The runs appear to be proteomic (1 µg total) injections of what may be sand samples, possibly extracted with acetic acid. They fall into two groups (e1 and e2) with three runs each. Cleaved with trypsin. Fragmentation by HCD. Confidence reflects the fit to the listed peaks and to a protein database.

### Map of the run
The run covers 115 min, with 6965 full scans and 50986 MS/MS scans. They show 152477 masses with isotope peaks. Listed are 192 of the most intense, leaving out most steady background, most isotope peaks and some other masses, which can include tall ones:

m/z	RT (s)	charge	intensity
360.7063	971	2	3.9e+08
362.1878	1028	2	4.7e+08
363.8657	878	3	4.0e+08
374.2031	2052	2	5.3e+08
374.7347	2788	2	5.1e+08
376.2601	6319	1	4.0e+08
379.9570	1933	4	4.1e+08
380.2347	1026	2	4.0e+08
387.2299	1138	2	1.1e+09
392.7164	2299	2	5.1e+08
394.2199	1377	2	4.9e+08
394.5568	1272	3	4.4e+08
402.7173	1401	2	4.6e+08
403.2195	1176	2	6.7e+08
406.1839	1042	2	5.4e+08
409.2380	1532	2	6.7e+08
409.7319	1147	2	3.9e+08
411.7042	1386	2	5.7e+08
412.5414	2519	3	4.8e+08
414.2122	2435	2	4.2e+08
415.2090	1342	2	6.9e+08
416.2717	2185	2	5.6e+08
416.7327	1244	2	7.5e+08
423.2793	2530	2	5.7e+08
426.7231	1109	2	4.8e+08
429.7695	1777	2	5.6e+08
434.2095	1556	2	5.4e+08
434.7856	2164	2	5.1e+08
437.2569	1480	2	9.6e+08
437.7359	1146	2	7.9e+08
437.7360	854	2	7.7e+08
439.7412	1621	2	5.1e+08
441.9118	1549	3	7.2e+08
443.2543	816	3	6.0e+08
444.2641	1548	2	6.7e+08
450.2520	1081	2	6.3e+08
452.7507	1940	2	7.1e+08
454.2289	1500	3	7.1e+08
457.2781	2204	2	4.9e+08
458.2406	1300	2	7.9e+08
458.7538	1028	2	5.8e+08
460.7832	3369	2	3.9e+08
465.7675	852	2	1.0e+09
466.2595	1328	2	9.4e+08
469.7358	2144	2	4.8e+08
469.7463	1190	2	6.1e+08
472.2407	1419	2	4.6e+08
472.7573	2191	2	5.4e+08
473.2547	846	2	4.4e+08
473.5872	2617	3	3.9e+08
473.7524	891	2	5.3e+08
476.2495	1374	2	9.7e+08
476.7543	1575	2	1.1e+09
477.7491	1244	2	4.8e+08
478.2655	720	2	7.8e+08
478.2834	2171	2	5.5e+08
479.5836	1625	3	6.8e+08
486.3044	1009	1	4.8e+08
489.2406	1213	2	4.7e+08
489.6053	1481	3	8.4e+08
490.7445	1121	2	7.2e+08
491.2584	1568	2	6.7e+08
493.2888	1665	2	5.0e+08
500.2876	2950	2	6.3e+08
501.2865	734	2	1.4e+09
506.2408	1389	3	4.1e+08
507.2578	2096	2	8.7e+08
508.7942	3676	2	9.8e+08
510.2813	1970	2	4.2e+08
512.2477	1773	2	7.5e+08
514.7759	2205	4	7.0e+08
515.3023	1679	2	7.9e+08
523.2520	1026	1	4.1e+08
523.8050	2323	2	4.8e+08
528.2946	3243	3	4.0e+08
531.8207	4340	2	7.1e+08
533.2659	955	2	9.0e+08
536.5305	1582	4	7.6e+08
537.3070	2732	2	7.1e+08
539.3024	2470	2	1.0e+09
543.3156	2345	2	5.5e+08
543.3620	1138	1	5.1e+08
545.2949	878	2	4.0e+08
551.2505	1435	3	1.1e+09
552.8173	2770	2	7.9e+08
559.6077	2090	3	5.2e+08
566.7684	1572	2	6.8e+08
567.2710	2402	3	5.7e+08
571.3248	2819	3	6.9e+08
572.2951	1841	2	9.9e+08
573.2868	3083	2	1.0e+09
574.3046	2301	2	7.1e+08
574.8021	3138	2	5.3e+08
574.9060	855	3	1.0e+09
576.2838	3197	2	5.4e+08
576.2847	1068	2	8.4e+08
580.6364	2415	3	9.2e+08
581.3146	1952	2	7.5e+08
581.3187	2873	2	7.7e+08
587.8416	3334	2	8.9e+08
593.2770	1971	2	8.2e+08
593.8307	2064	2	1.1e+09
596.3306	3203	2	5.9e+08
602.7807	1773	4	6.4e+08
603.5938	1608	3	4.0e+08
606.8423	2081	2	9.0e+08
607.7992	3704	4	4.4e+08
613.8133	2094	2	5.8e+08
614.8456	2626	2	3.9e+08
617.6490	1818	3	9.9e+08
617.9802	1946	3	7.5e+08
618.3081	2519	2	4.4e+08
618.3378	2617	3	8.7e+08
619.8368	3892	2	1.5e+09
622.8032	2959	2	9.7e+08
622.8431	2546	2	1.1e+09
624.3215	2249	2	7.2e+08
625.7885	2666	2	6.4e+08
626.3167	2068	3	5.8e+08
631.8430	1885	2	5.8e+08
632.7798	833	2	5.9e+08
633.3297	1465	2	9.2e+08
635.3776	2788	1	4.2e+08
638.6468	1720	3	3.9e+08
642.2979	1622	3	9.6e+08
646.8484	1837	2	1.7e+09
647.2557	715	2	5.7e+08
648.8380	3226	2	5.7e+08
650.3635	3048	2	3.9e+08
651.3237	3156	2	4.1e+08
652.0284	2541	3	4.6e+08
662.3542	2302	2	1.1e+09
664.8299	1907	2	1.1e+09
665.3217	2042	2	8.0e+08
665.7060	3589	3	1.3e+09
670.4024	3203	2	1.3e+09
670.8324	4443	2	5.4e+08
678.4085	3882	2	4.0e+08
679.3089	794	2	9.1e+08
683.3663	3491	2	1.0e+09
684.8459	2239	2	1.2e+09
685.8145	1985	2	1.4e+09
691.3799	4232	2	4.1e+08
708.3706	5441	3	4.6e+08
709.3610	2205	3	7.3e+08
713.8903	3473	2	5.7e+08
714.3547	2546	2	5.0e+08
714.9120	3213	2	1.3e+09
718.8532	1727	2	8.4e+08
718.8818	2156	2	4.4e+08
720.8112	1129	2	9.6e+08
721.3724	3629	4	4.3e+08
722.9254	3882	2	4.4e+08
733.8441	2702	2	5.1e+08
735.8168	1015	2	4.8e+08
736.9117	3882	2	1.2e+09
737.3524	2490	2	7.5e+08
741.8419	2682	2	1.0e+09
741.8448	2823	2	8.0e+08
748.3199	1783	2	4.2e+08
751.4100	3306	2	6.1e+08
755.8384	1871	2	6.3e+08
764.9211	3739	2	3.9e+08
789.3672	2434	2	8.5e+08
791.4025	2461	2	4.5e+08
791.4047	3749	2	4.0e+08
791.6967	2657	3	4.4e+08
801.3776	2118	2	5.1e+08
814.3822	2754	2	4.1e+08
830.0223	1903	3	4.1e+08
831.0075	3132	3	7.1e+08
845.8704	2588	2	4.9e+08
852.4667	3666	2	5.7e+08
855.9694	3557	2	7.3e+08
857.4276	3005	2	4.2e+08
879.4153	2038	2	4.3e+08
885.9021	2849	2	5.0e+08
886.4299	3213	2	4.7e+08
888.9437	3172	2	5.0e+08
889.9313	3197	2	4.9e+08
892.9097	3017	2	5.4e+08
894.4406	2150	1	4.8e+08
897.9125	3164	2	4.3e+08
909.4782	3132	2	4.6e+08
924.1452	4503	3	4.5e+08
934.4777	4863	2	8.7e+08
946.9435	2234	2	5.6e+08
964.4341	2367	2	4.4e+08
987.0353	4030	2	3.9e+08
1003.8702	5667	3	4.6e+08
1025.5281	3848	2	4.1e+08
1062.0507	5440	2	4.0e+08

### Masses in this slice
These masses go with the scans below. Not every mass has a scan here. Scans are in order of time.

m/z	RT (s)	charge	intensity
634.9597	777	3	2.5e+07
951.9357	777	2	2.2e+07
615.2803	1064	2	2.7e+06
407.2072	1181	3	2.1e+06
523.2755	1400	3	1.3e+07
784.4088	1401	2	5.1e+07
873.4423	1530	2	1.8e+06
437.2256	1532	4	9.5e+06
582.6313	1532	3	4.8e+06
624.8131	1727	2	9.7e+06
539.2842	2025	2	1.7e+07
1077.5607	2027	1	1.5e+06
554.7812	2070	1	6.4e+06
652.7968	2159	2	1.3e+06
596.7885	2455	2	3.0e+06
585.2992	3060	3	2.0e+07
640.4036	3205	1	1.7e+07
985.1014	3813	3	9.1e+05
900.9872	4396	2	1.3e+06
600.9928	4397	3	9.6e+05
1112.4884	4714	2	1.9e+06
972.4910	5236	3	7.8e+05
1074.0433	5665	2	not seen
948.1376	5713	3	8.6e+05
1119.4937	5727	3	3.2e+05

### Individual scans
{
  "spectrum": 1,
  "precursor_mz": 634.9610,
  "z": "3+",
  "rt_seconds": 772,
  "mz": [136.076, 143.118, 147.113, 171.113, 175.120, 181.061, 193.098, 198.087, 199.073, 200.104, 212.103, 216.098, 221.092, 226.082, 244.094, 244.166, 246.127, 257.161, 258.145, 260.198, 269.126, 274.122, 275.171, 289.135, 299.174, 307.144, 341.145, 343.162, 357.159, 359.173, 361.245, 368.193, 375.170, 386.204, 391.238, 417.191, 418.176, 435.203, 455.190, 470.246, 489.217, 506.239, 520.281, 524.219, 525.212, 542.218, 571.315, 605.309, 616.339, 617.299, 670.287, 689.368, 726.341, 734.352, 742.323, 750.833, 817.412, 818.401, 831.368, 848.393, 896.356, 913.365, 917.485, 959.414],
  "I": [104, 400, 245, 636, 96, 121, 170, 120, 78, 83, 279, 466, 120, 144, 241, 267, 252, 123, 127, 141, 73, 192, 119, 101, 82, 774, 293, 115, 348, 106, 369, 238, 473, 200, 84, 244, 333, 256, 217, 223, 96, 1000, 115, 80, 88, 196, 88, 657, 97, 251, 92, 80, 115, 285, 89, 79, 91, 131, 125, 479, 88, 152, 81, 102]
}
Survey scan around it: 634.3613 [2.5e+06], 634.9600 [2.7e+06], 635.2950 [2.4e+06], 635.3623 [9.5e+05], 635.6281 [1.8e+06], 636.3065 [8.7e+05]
Ranked matches:
1. VASQPNENSQNEVAQC(cam)K | 0.99
Peak annotations:
* 143.118 = a2
* 147.113 = y1
* 171.113 = b2
* 198.087 = internal-SQ-18
* 200.104 = internal-AQ
* 212.103 = internal-PN
* 216.098 = internal-SQ
* 226.082 = internal-NE-18
* 244.094 = internal-NE
* 258.145 = b3
* 289.135 = y2-18
* 299.174 = internal-VAQ
* 307.144 = y2
* 341.145 = internal-PNE
* 343.162 = internal-NEV
* 368.193 = b4-18
* 386.204 = b4
* 417.191 = y3-18
* 418.176 = y3-17
* 435.203 = y3
* 455.190 = internal-PNEN
* 489.217 = y4-17
* 506.239 = y4
* 542.218 = internal-PNENS
* 605.309 = y5
* 726.341 = b7
* 734.352 = y6
* 831.368 = y7-17
* 848.393 = y7

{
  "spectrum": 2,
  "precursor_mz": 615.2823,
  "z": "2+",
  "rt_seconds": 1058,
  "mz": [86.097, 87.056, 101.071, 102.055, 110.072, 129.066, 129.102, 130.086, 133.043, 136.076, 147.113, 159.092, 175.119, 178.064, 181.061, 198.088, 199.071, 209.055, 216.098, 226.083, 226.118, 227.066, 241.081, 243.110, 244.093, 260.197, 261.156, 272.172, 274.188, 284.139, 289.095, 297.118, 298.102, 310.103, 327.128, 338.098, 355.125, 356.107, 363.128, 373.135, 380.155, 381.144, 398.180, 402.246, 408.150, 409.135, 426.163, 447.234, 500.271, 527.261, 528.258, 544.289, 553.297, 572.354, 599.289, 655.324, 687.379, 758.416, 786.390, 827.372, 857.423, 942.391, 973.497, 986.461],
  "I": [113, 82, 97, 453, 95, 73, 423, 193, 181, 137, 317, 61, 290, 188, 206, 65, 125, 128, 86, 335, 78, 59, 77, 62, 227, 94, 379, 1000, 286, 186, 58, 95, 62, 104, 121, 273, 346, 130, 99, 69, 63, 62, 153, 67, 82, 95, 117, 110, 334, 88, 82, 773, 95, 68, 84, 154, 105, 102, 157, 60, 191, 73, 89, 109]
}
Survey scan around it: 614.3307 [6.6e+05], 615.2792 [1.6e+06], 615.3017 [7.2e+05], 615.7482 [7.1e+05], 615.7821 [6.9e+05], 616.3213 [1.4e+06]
Ranked matches:
1. ENEANQPWNK | 0.99
Peak annotations:
* 87.056 = immonium N
* 101.071 = immonium Q
* 102.055 = a1
* 129.102 = y1-18
* 130.086 = y1-17
* 147.113 = y1
* 159.092 = immonium W
* 216.098 = a2
* 226.083 = b2-18
* 226.118 = internal-QP
* 227.066 = b2-17
* 243.110 = internal-NQ
* 244.093 = b2
* 261.156 = y2
* 284.139 = internal-PW
* 355.125 = b3-18
* 356.107 = b3-17
* 373.135 = b3
* 398.180 = internal-PWN
* 426.163 = b4-18
* 447.234 = y3
* 527.261 = y4-17
* 544.289 = y4
* 655.324 = y5-17
* 786.390 = y6
* 857.423 = y7
* 986.461 = y8

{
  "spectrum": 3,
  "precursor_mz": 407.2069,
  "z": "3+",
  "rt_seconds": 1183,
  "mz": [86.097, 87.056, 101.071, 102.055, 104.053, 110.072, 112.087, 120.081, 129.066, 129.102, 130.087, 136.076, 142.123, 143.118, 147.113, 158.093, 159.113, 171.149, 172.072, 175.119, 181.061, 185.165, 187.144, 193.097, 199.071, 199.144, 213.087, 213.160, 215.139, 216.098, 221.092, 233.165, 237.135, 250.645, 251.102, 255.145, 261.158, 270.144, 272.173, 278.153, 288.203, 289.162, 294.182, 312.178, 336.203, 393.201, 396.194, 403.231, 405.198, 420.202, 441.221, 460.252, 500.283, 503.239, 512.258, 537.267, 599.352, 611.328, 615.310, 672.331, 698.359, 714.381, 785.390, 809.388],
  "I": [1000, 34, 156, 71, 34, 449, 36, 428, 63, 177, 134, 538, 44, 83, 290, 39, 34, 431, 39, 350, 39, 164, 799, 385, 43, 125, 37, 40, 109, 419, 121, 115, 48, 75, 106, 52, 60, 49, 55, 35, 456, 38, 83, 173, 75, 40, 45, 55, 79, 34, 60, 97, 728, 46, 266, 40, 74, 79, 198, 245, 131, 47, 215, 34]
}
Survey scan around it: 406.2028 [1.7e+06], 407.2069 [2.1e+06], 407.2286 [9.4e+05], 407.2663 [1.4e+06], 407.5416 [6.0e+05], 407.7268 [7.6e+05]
Ranked matches:
1. TLGYSSVAEHR | 0.99
Peak annotations:
* 86.097 = immonium L/I
* 102.055 = immonium E
* 110.072 = immonium H
* 112.087 = immonium R-17
* 136.076 = immonium Y
* 158.093 = y1-17
* 175.119 = y1
* 187.144 = a2
* 193.097 = internal-GY-28
* 215.139 = b2
* 221.092 = internal-GY
* 251.102 = internal-YS
* 312.178 = y2
* 393.201 = y7^2
* 441.221 = y3
* 503.239 = y9^2
* 512.258 = y4
* 611.328 = y5
* 698.359 = y6
* 785.390 = y7

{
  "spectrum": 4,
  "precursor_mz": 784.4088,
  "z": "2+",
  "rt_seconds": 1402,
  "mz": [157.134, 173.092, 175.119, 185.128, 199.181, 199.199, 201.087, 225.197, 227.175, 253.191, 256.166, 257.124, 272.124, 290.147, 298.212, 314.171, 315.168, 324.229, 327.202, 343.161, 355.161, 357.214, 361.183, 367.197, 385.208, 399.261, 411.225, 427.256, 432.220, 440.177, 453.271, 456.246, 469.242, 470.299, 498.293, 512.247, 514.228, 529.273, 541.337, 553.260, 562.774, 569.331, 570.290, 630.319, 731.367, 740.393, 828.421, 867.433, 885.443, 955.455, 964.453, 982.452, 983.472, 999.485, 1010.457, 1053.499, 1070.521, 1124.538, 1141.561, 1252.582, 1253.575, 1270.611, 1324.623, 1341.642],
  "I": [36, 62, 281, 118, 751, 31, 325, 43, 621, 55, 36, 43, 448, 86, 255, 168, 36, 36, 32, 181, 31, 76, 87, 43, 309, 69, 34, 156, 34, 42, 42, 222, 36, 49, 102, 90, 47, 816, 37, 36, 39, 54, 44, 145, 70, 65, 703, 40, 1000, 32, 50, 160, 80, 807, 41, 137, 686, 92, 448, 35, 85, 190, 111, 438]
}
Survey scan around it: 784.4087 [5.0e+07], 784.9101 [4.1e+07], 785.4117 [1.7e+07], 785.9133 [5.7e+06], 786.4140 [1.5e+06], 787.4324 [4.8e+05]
Ranked matches:
1. IIAEAANGPTTPAADR | 0.99
Peak annotations:
* 157.134 = internal-IA-28
* 173.092 = internal-AE-28
* 175.119 = y1
* 185.128 = internal-IA
* 199.181 = a2
* 201.087 = internal-AE
* 227.175 = b2
* 257.124 = internal-AAN
* 272.124 = internal-AEA
* 290.147 = y2
* 298.212 = b3
* 314.171 = internal-IAE
* 343.161 = internal-AEAA
* 355.161 = internal-PAAD
* 361.183 = y3
* 385.208 = internal-IAEA
* 399.261 = a4
* 427.256 = b4
* 432.220 = y4
* 470.299 = a5
* 498.293 = b5
* 512.247 = y5-17
* 529.273 = y5
* 541.337 = a6
* 562.774 = y12-17^2
* 569.331 = b6
* 630.319 = y6
* 731.367 = y7
* 740.393 = b8
* 828.421 = y8
* 867.433 = y9-18
* 885.443 = y9
* 982.452 = y10-17
* 999.485 = y10
* 1053.499 = y11-17
* 1070.521 = y11
* 1124.538 = y12-17
* 1141.561 = y12
* 1252.582 = y13-18
* 1253.575 = y13-17
* 1270.611 = y13
* 1324.623 = y14-17
* 1341.642 = y14

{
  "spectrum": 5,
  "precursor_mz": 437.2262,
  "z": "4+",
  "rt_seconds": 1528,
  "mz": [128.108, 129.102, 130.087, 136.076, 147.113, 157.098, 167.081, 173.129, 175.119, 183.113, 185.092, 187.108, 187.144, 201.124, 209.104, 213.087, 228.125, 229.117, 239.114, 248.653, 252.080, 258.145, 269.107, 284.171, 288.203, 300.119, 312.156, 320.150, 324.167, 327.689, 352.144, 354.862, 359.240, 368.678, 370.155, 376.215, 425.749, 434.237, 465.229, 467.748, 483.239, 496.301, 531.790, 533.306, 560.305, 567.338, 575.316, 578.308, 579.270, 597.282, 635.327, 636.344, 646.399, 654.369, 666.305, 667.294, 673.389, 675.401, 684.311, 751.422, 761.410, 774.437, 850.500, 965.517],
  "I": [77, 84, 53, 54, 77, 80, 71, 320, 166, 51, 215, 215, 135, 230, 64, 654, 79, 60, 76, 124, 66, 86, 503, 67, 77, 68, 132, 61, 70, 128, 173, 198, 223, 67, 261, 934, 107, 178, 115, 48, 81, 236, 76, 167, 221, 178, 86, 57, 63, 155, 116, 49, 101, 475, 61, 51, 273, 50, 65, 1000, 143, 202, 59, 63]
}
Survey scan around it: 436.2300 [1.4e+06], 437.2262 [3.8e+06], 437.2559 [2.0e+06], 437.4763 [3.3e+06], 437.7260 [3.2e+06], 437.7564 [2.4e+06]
Ranked matches:
1. MHTINSPDVPSAHAIR | 0.99
Peak annotations:
* 157.098 = internal-SP-28
* 167.081 = internal-SP-18
* 175.119 = y1
* 185.092 = internal-SP
* 209.104 = internal-AH
* 213.087 = internal-PD
* 239.114 = internal-HT
* 248.653 = y4^2
* 269.107 = b2
* 284.171 = y5^2
* 288.203 = y2
* 300.119 = internal-SPD
* 312.156 = internal-PDV
* 327.689 = y6^2
* 352.144 = b3-18
* 354.862 = y10^3
* 359.240 = y3
* 370.155 = b3
* 376.215 = y7^2
* 425.749 = y8^2
* 465.229 = b4-18
* 483.239 = b4
* 496.301 = y4
* 531.790 = y10^2
* 567.338 = y5
* 579.270 = b5-18
* 597.282 = b5
* 654.369 = y6
* 666.305 = b6-18
* 667.294 = b6-17
* 684.311 = b6
* 751.422 = y7
* 965.517 = y9

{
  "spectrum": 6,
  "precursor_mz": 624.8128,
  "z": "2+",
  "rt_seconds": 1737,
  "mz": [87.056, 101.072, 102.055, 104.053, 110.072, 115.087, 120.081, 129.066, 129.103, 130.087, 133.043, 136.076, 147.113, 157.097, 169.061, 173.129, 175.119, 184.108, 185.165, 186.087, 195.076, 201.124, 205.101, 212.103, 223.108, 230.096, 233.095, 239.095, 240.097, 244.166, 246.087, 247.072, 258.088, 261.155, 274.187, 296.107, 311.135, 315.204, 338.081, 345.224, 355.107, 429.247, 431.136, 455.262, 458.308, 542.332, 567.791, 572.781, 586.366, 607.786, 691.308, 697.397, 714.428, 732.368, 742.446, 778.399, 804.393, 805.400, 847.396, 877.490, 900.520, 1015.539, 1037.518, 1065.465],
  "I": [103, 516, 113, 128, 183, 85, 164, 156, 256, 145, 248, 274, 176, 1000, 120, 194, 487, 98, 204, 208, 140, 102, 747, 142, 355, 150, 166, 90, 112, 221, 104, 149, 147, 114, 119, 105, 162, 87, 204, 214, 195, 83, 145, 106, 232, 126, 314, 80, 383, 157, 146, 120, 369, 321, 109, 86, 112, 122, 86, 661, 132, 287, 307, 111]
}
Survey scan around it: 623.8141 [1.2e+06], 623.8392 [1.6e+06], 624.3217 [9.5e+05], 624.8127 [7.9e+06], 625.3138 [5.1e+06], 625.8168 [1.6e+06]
Ranked matches:
1. NPC(cam)YQQLAVR | 0.99
Peak annotations:
* 87.056 = a1
* 101.072 = immonium Q
* 133.043 = immonium C(cam)
* 136.076 = immonium Y
* 175.119 = y1
* 184.108 = a2
* 195.076 = b2-17
* 212.103 = b2
* 274.187 = y2
* 345.224 = y3
* 355.107 = b3-17
* 458.308 = y4
* 567.791 = y9^2
* 586.366 = y5
* 697.397 = y6-17
* 714.428 = y6
* 877.490 = y7
* 1037.518 = y8

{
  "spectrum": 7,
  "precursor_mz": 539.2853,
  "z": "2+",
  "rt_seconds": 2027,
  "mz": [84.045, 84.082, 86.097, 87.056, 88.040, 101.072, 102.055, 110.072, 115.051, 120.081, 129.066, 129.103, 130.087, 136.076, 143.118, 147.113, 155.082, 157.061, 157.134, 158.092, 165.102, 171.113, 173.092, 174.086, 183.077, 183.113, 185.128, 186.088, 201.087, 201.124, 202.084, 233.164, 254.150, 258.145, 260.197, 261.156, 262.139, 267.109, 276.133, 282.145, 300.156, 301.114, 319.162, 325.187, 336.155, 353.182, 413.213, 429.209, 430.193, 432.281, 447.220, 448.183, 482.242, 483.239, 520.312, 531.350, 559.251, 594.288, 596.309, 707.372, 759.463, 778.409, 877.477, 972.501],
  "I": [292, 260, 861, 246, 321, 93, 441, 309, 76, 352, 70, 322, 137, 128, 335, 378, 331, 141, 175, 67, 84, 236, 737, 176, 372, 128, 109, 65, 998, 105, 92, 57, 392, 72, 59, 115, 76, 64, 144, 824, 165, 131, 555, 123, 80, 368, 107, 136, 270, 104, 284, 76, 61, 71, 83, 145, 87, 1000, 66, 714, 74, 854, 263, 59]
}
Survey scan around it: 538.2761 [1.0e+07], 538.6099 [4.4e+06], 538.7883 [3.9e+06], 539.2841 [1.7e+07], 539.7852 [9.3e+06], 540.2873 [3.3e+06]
Ranked matches:
1. EAVALFQGDK | 0.99
Peak annotations:
* 84.045 = immonium E-18
* 84.082 = immonium K-17
* 86.097 = immonium L/I
* 88.040 = immonium D
* 101.072 = immonium Q
* 102.055 = a1
* 120.081 = immonium F
* 129.103 = y1-18
* 130.087 = y1-17
* 143.118 = internal-AV-28
* 147.113 = y1
* 157.134 = internal-AL-28
* 158.092 = internal-QG-28
* 171.113 = internal-AV
* 173.092 = a2
* 183.077 = b2-18
* 185.128 = internal-AL
* 186.088 = internal-QG
* 201.087 = b2
* 262.139 = y2
* 276.133 = internal-FQ
* 282.145 = b3-18
* 300.156 = b3
* 301.114 = internal-QGD
* 319.162 = y3
* 353.182 = b4-18
* 429.209 = y4-18
* 430.193 = y4-17
* 447.220 = y4
* 448.183 = internal-FQGD
* 594.288 = y5
* 707.372 = y6
* 778.409 = y7
* 877.477 = y8

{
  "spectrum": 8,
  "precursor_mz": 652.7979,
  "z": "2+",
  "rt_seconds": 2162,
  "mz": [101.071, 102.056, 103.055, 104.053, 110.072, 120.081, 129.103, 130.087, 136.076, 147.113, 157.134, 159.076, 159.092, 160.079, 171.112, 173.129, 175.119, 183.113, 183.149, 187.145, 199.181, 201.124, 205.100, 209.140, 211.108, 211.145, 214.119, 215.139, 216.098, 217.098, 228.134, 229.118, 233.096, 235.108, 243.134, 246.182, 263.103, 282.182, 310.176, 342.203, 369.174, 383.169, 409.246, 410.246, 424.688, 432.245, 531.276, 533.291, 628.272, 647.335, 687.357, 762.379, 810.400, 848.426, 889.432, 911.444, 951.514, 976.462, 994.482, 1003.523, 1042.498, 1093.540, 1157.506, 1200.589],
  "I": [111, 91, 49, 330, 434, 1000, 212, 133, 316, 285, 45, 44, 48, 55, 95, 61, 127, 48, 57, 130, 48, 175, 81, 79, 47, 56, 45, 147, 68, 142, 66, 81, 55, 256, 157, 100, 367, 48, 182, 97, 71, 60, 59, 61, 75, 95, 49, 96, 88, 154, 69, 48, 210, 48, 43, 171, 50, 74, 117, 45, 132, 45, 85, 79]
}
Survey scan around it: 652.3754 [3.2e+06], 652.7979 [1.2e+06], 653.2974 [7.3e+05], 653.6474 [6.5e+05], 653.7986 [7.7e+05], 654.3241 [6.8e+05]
Ranked matches:
1. FDMTYNTGEVK | 0.99
Peak annotations:
* 102.056 = immonium E
* 104.053 = immonium M
* 120.081 = immonium F
* 129.103 = y1-18
* 130.087 = y1-17
* 136.076 = immonium Y
* 147.113 = y1
* 159.076 = internal-TG
* 201.124 = internal-EV-28
* 205.100 = internal-MT-28
* 211.108 = internal-EV-18
* 216.098 = internal-NT
* 229.118 = internal-EV
* 233.096 = internal-MT
* 235.108 = a2
* 246.182 = y2
* 263.103 = b2
* 432.245 = y4
* 533.291 = y5
* 647.335 = y6
* 810.400 = y7
* 911.444 = y8
* 1042.498 = y9
* 1157.506 = y10

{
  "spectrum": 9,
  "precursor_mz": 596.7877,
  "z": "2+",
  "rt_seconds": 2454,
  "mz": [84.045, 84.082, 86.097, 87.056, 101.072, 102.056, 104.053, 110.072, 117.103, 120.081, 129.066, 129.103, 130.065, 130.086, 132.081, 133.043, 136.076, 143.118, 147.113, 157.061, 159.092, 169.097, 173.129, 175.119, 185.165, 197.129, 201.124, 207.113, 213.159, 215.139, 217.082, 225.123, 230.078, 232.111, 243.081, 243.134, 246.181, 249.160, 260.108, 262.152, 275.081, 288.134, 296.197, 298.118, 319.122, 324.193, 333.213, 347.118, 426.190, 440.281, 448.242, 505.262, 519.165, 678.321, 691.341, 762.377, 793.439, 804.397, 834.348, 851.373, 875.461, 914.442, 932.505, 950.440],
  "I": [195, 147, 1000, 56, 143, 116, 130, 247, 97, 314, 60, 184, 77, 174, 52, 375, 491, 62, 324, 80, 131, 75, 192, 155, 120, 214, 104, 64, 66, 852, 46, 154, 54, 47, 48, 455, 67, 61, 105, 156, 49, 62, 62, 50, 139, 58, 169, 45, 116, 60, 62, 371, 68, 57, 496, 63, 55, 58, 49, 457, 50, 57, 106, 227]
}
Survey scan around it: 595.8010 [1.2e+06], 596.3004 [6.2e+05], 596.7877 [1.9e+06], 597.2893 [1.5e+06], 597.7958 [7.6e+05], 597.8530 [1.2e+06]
Ranked matches:
1. ELVC(cam)WGDSVK | 0.99
Peak annotations:
* 84.045 = immonium E-18
* 84.082 = immonium K-17
* 86.097 = immonium L/I
* 102.056 = a1
* 129.103 = y1-18
* 130.086 = y1-17
* 133.043 = immonium C(cam)
* 147.113 = y1
* 159.092 = immonium W
* 185.165 = internal-LV-28
* 213.159 = internal-LV
* 215.139 = a2
* 225.123 = b2-18
* 232.111 = internal-VC(cam)-28
* 243.134 = b2
* 246.181 = y2
* 260.108 = internal-VC(cam)
* 319.122 = internal-C(cam)W-28
* 324.193 = b3-18
* 333.213 = y3
* 347.118 = internal-C(cam)W
* 426.190 = y7^2
* 448.242 = y4
* 505.262 = y5
* 519.165 = internal-C(cam)WGD
* 691.341 = y6
* 834.348 = y7-17
* 851.373 = y7
* 950.440 = y8

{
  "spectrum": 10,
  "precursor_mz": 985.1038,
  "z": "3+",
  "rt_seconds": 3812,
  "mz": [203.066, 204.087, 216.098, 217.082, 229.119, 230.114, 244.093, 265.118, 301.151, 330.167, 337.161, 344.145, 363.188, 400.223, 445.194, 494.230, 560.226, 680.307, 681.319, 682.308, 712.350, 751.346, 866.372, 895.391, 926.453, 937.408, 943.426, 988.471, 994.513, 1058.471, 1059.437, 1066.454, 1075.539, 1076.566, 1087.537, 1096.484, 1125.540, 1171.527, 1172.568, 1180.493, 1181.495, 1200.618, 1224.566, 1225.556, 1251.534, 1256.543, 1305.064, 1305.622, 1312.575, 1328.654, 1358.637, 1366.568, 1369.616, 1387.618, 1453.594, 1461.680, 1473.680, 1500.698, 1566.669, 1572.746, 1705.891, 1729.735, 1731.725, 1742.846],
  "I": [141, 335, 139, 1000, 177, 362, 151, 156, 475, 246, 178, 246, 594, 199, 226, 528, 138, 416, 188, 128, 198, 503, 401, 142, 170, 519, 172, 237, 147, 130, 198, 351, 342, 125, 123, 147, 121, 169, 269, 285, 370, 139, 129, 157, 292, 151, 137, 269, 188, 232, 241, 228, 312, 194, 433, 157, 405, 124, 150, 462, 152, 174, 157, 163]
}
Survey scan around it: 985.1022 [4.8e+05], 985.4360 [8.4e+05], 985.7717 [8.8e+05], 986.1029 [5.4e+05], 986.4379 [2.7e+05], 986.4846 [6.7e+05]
Ranked matches:
1. TDLDDSLQAHQYLSDANEADAWMSEK | 0.99
Peak annotations:
* 203.066 = internal-DS
* 216.098 = internal-NE-28
* 217.082 = b2
* 229.119 = internal-DL
* 244.093 = internal-NE
* 330.167 = b3
* 337.161 = internal-QAH
* 344.145 = internal-DLD
* 363.188 = y3
* 400.223 = internal-SLQA
* 445.194 = b4
* 494.230 = y4
* 560.226 = b5
* 680.307 = y5
* 751.346 = y6
* 866.372 = y7
* 937.408 = y8
* 1066.454 = y9
* 1096.484 = b10
* 1180.493 = y10
* 1181.495 = y10 13C
* 1224.566 = b11
* 1251.534 = y11
* 1312.575 = y23^2
* 1366.568 = y12
* 1369.616 = b12-18
* 1387.618 = b12
* 1453.594 = y13
* 1500.698 = b13
* 1566.669 = y14
* 1729.735 = y15

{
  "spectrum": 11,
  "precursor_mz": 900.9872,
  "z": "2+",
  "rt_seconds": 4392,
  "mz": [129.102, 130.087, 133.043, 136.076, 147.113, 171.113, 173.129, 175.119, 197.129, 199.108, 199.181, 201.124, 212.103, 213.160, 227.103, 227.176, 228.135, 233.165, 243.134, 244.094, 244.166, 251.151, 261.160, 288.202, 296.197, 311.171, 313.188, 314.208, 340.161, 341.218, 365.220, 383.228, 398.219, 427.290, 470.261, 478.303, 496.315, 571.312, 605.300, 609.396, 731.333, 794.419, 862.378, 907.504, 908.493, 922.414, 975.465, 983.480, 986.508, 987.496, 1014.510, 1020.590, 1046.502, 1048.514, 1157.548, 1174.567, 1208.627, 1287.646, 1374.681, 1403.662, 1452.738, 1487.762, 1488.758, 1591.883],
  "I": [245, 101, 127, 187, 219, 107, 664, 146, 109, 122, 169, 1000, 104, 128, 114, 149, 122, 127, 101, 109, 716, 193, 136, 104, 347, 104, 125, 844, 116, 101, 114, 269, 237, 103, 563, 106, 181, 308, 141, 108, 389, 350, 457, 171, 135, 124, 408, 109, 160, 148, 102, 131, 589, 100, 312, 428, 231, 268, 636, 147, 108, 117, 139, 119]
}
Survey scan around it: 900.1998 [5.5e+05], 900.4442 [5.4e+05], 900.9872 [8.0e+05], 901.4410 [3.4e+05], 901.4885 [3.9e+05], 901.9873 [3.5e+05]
Ranked matches:
1. TVLLSIQALMC(cam)TPEPK | 0.99
Peak annotations:
* 129.102 = y1-18
* 130.087 = y1-17
* 133.043 = immonium C(cam)
* 147.113 = y1
* 171.113 = internal-TP-28
* 173.129 = a2
* 199.108 = internal-TP
* 199.181 = internal-LL-28
* 201.124 = b2
* 213.160 = internal-VL
* 227.103 = internal-PE
* 227.176 = internal-LL
* 244.166 = y2
* 296.197 = b3-18
* 313.188 = internal-IQA
* 314.208 = b3
* 427.290 = b4
* 470.261 = y4
* 496.315 = b5-18
* 571.312 = y5
* 609.396 = b6-18
* 862.378 = y7
* 975.465 = y8
* 1046.502 = y9
* 1174.567 = y10
* 1287.646 = y11
* 1374.681 = y12
* 1487.762 = y13
* 1488.758 = y13 13C

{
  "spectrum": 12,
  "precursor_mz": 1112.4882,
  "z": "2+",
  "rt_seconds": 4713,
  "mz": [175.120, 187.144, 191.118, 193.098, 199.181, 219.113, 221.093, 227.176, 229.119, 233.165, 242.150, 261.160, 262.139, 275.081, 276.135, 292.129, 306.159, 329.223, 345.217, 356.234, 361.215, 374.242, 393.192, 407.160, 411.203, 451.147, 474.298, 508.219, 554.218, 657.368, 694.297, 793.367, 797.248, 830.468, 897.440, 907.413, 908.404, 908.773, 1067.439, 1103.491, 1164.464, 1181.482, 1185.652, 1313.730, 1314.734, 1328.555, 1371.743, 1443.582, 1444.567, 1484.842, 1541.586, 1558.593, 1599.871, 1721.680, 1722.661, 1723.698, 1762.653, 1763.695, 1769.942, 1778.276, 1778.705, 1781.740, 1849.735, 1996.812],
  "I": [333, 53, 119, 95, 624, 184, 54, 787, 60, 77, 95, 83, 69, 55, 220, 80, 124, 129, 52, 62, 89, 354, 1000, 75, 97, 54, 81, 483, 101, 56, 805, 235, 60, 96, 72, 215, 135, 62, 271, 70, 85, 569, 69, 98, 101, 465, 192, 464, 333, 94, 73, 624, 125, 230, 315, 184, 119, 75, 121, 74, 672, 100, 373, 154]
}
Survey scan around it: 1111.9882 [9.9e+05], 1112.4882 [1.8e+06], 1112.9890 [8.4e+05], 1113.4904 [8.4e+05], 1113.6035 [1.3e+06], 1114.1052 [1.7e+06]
Ranked matches:
1. LLFAGYDDFNC(cam)NVWDSMR with an M+1 precursor | 0.99
Peak annotations:
* 175.120 = y1
* 191.118 = internal-FA-28
* 193.098 = internal-GY-28
* 199.181 = a2
* 219.113 = internal-FA
* 221.093 = internal-GY
* 227.176 = b2
* 233.165 = internal-LF-28
* 261.160 = internal-LF
* 275.081 = internal-NC(cam)
* 276.135 = internal-FAG
* 292.129 = internal-AGY
* 306.159 = y2
* 356.234 = b3-18
* 374.242 = b3
* 393.192 = y3
* 407.160 = internal-AGYD
* 451.147 = internal-GYDD
* 508.219 = y4
* 694.297 = y5
* 793.367 = y6
* 907.413 = y7
* 1067.439 = y8
* 1164.464 = y9-17
* 1181.482 = y9
* 1328.555 = y10
* 1443.582 = y11
* 1541.586 = y12-17
* 1558.593 = y12
* 1721.680 = y13
* 1778.705 = y14
* 1849.735 = y15
* 1996.812 = y16

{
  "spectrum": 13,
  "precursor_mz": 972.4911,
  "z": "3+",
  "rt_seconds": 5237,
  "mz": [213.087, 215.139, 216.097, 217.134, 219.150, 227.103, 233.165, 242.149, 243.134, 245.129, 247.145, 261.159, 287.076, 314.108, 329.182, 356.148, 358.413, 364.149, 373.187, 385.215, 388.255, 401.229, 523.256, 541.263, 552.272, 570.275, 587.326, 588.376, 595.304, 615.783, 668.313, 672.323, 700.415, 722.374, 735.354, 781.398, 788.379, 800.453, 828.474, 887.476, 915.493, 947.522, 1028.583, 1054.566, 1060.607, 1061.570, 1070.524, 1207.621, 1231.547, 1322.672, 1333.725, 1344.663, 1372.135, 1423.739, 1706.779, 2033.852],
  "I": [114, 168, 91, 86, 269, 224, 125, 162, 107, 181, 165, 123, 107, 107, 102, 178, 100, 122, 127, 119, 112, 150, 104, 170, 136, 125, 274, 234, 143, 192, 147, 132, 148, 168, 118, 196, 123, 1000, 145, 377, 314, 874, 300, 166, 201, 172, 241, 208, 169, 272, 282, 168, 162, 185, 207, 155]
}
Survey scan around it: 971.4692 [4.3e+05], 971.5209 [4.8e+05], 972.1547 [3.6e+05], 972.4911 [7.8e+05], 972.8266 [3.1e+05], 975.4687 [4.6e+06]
Ranked matches:
1. IEQLHTGAGYC(cam)LFTDFLFPDSIQLK with an M+2 precursor | 0.99
Peak annotations:
* 215.139 = a2
* 243.134 = b2
* 329.182 = internal-SIQ
* 364.149 = internal-FTD
* 388.255 = y3
* 523.256 = internal-DFLF
* 541.263 = internal-PDSIQ
* 588.376 = y5
* 615.783 = b11^2
* 672.323 = b12^2
* 722.374 = b6
* 800.453 = y7
* 947.522 = y8
* 1060.607 = y9
* 1070.524 = b10
* 1423.739 = y12
* 1706.779 = b15

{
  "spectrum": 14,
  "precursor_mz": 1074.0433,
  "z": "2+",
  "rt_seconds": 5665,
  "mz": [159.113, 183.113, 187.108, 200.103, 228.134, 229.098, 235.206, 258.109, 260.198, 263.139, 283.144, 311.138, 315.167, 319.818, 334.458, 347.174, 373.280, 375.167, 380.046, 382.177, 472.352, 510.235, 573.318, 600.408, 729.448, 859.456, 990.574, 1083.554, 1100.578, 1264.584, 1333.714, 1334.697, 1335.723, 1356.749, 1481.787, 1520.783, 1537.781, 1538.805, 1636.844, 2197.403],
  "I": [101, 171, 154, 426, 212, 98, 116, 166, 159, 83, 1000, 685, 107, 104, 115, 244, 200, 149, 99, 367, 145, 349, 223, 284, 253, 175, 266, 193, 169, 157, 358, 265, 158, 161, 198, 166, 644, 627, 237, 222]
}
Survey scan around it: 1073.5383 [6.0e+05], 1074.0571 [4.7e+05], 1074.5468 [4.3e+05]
Ranked matches:
1. YFAQVGFSQQ(deam)NFEQVILK | 0.50
2. YFAQVGFSQ(deam)QNFEQVILK | 0.35
3. YFAQVGFSQQN(deam)FEQVILK | 0.05
Peak annotations (first sequence):
* 200.103 = internal-AQ
* 228.134 = internal-QV
* 258.109 = internal-QQ(deam)
* 260.198 = y2
* 283.144 = a2
* 311.138 = b2
* 347.174 = internal-FAQ
* 373.280 = y3
* 382.177 = b3
* 472.352 = y4
* 510.235 = b4
* 600.408 = y5
* 729.448 = y6
* 990.574 = y8
* 1334.697 = y11
* 1481.787 = y12
* 1520.783 = y13-18
* 1538.805 = y13

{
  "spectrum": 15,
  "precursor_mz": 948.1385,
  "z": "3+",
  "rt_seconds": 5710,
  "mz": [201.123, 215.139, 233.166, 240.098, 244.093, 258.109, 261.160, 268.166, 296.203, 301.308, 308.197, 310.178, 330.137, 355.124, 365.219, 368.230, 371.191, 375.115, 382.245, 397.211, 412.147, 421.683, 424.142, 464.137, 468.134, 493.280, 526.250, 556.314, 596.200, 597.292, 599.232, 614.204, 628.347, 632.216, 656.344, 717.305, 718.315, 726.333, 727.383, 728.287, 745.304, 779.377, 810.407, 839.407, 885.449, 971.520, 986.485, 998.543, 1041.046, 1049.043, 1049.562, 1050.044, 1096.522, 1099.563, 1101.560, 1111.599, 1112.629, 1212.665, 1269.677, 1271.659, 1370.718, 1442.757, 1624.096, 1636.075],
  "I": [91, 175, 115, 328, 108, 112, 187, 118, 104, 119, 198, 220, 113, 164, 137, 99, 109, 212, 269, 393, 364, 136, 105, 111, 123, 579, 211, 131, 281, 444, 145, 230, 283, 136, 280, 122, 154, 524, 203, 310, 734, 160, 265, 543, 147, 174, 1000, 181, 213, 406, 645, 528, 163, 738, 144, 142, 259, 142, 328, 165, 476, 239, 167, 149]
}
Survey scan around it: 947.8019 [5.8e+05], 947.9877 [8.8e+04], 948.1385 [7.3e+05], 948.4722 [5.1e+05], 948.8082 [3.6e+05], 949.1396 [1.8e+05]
Ranked matches: no peptide assigned

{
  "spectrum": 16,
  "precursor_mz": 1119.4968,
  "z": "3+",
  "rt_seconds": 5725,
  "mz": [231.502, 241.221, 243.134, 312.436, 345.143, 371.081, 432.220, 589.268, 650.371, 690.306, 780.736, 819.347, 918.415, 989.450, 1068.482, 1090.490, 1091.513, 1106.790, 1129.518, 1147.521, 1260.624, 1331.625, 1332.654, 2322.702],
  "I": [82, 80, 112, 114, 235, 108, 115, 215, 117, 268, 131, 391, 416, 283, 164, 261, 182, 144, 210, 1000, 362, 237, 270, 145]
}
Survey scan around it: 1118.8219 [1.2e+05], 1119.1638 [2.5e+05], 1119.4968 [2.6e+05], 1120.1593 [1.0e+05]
Ranked matches:
1. TNEMLTNDEEC(cam)ISDELEAIGTAVEEEQER with an M+2 precursor | 0.85
2. anything else | 0.15
Peak annotations:
* 243.134 = internal-EL
* 345.143 = b3
* 432.220 = y3
* 589.268 = b5
* 690.306 = b6
* 819.347 = y6
* 918.415 = y7
* 989.450 = y8
* 1090.490 = y9
* 1129.518 = y10-18
* 1147.521 = y10
* 1260.624 = y11
* 1331.625 = y12

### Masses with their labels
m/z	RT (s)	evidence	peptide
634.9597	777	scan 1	VASQPNENSQNEVAQC(cam)K
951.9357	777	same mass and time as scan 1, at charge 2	VASQPNENSQNEVAQC(cam)K
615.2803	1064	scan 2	ENEANQPWNK
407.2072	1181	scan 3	TLGYSSVAEHR
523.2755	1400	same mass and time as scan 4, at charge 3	IIAEAANGPTTPAADR
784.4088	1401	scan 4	IIAEAANGPTTPAADR
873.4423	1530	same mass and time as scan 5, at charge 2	MHTINSPDVPSAHAIR
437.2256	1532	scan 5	MHTINSPDVPSAHAIR
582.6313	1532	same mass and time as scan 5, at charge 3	MHTINSPDVPSAHAIR
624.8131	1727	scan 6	NPC(cam)YQQLAVR
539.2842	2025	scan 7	EAVALFQGDK
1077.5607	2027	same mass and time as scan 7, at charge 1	EAVALFQGDK
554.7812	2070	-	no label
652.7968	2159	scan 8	FDMTYNTGEVK
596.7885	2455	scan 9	ELVC(cam)WGDSVK
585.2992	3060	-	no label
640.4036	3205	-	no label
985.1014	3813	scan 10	TDLDDSLQAHQYLSDANEADAWMSEK
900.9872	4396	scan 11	TVLLSIQALMC(cam)TPEPK
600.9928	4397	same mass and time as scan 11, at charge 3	TVLLSIQALMC(cam)TPEPK
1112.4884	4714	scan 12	LLFAGYDDFNC(cam)NVWDSMR with an M+1 precursor
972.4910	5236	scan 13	IEQLHTGAGYC(cam)LFTDFLFPDSIQLK with an M+2 precursor
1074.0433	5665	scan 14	YFAQVGFSQQ(deam)NFEQVILK (site uncertain)
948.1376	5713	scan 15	no label
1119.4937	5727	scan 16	TNEMLTNDEEC(cam)ISDELEAIGTAVEEEQER with an M+2 precursor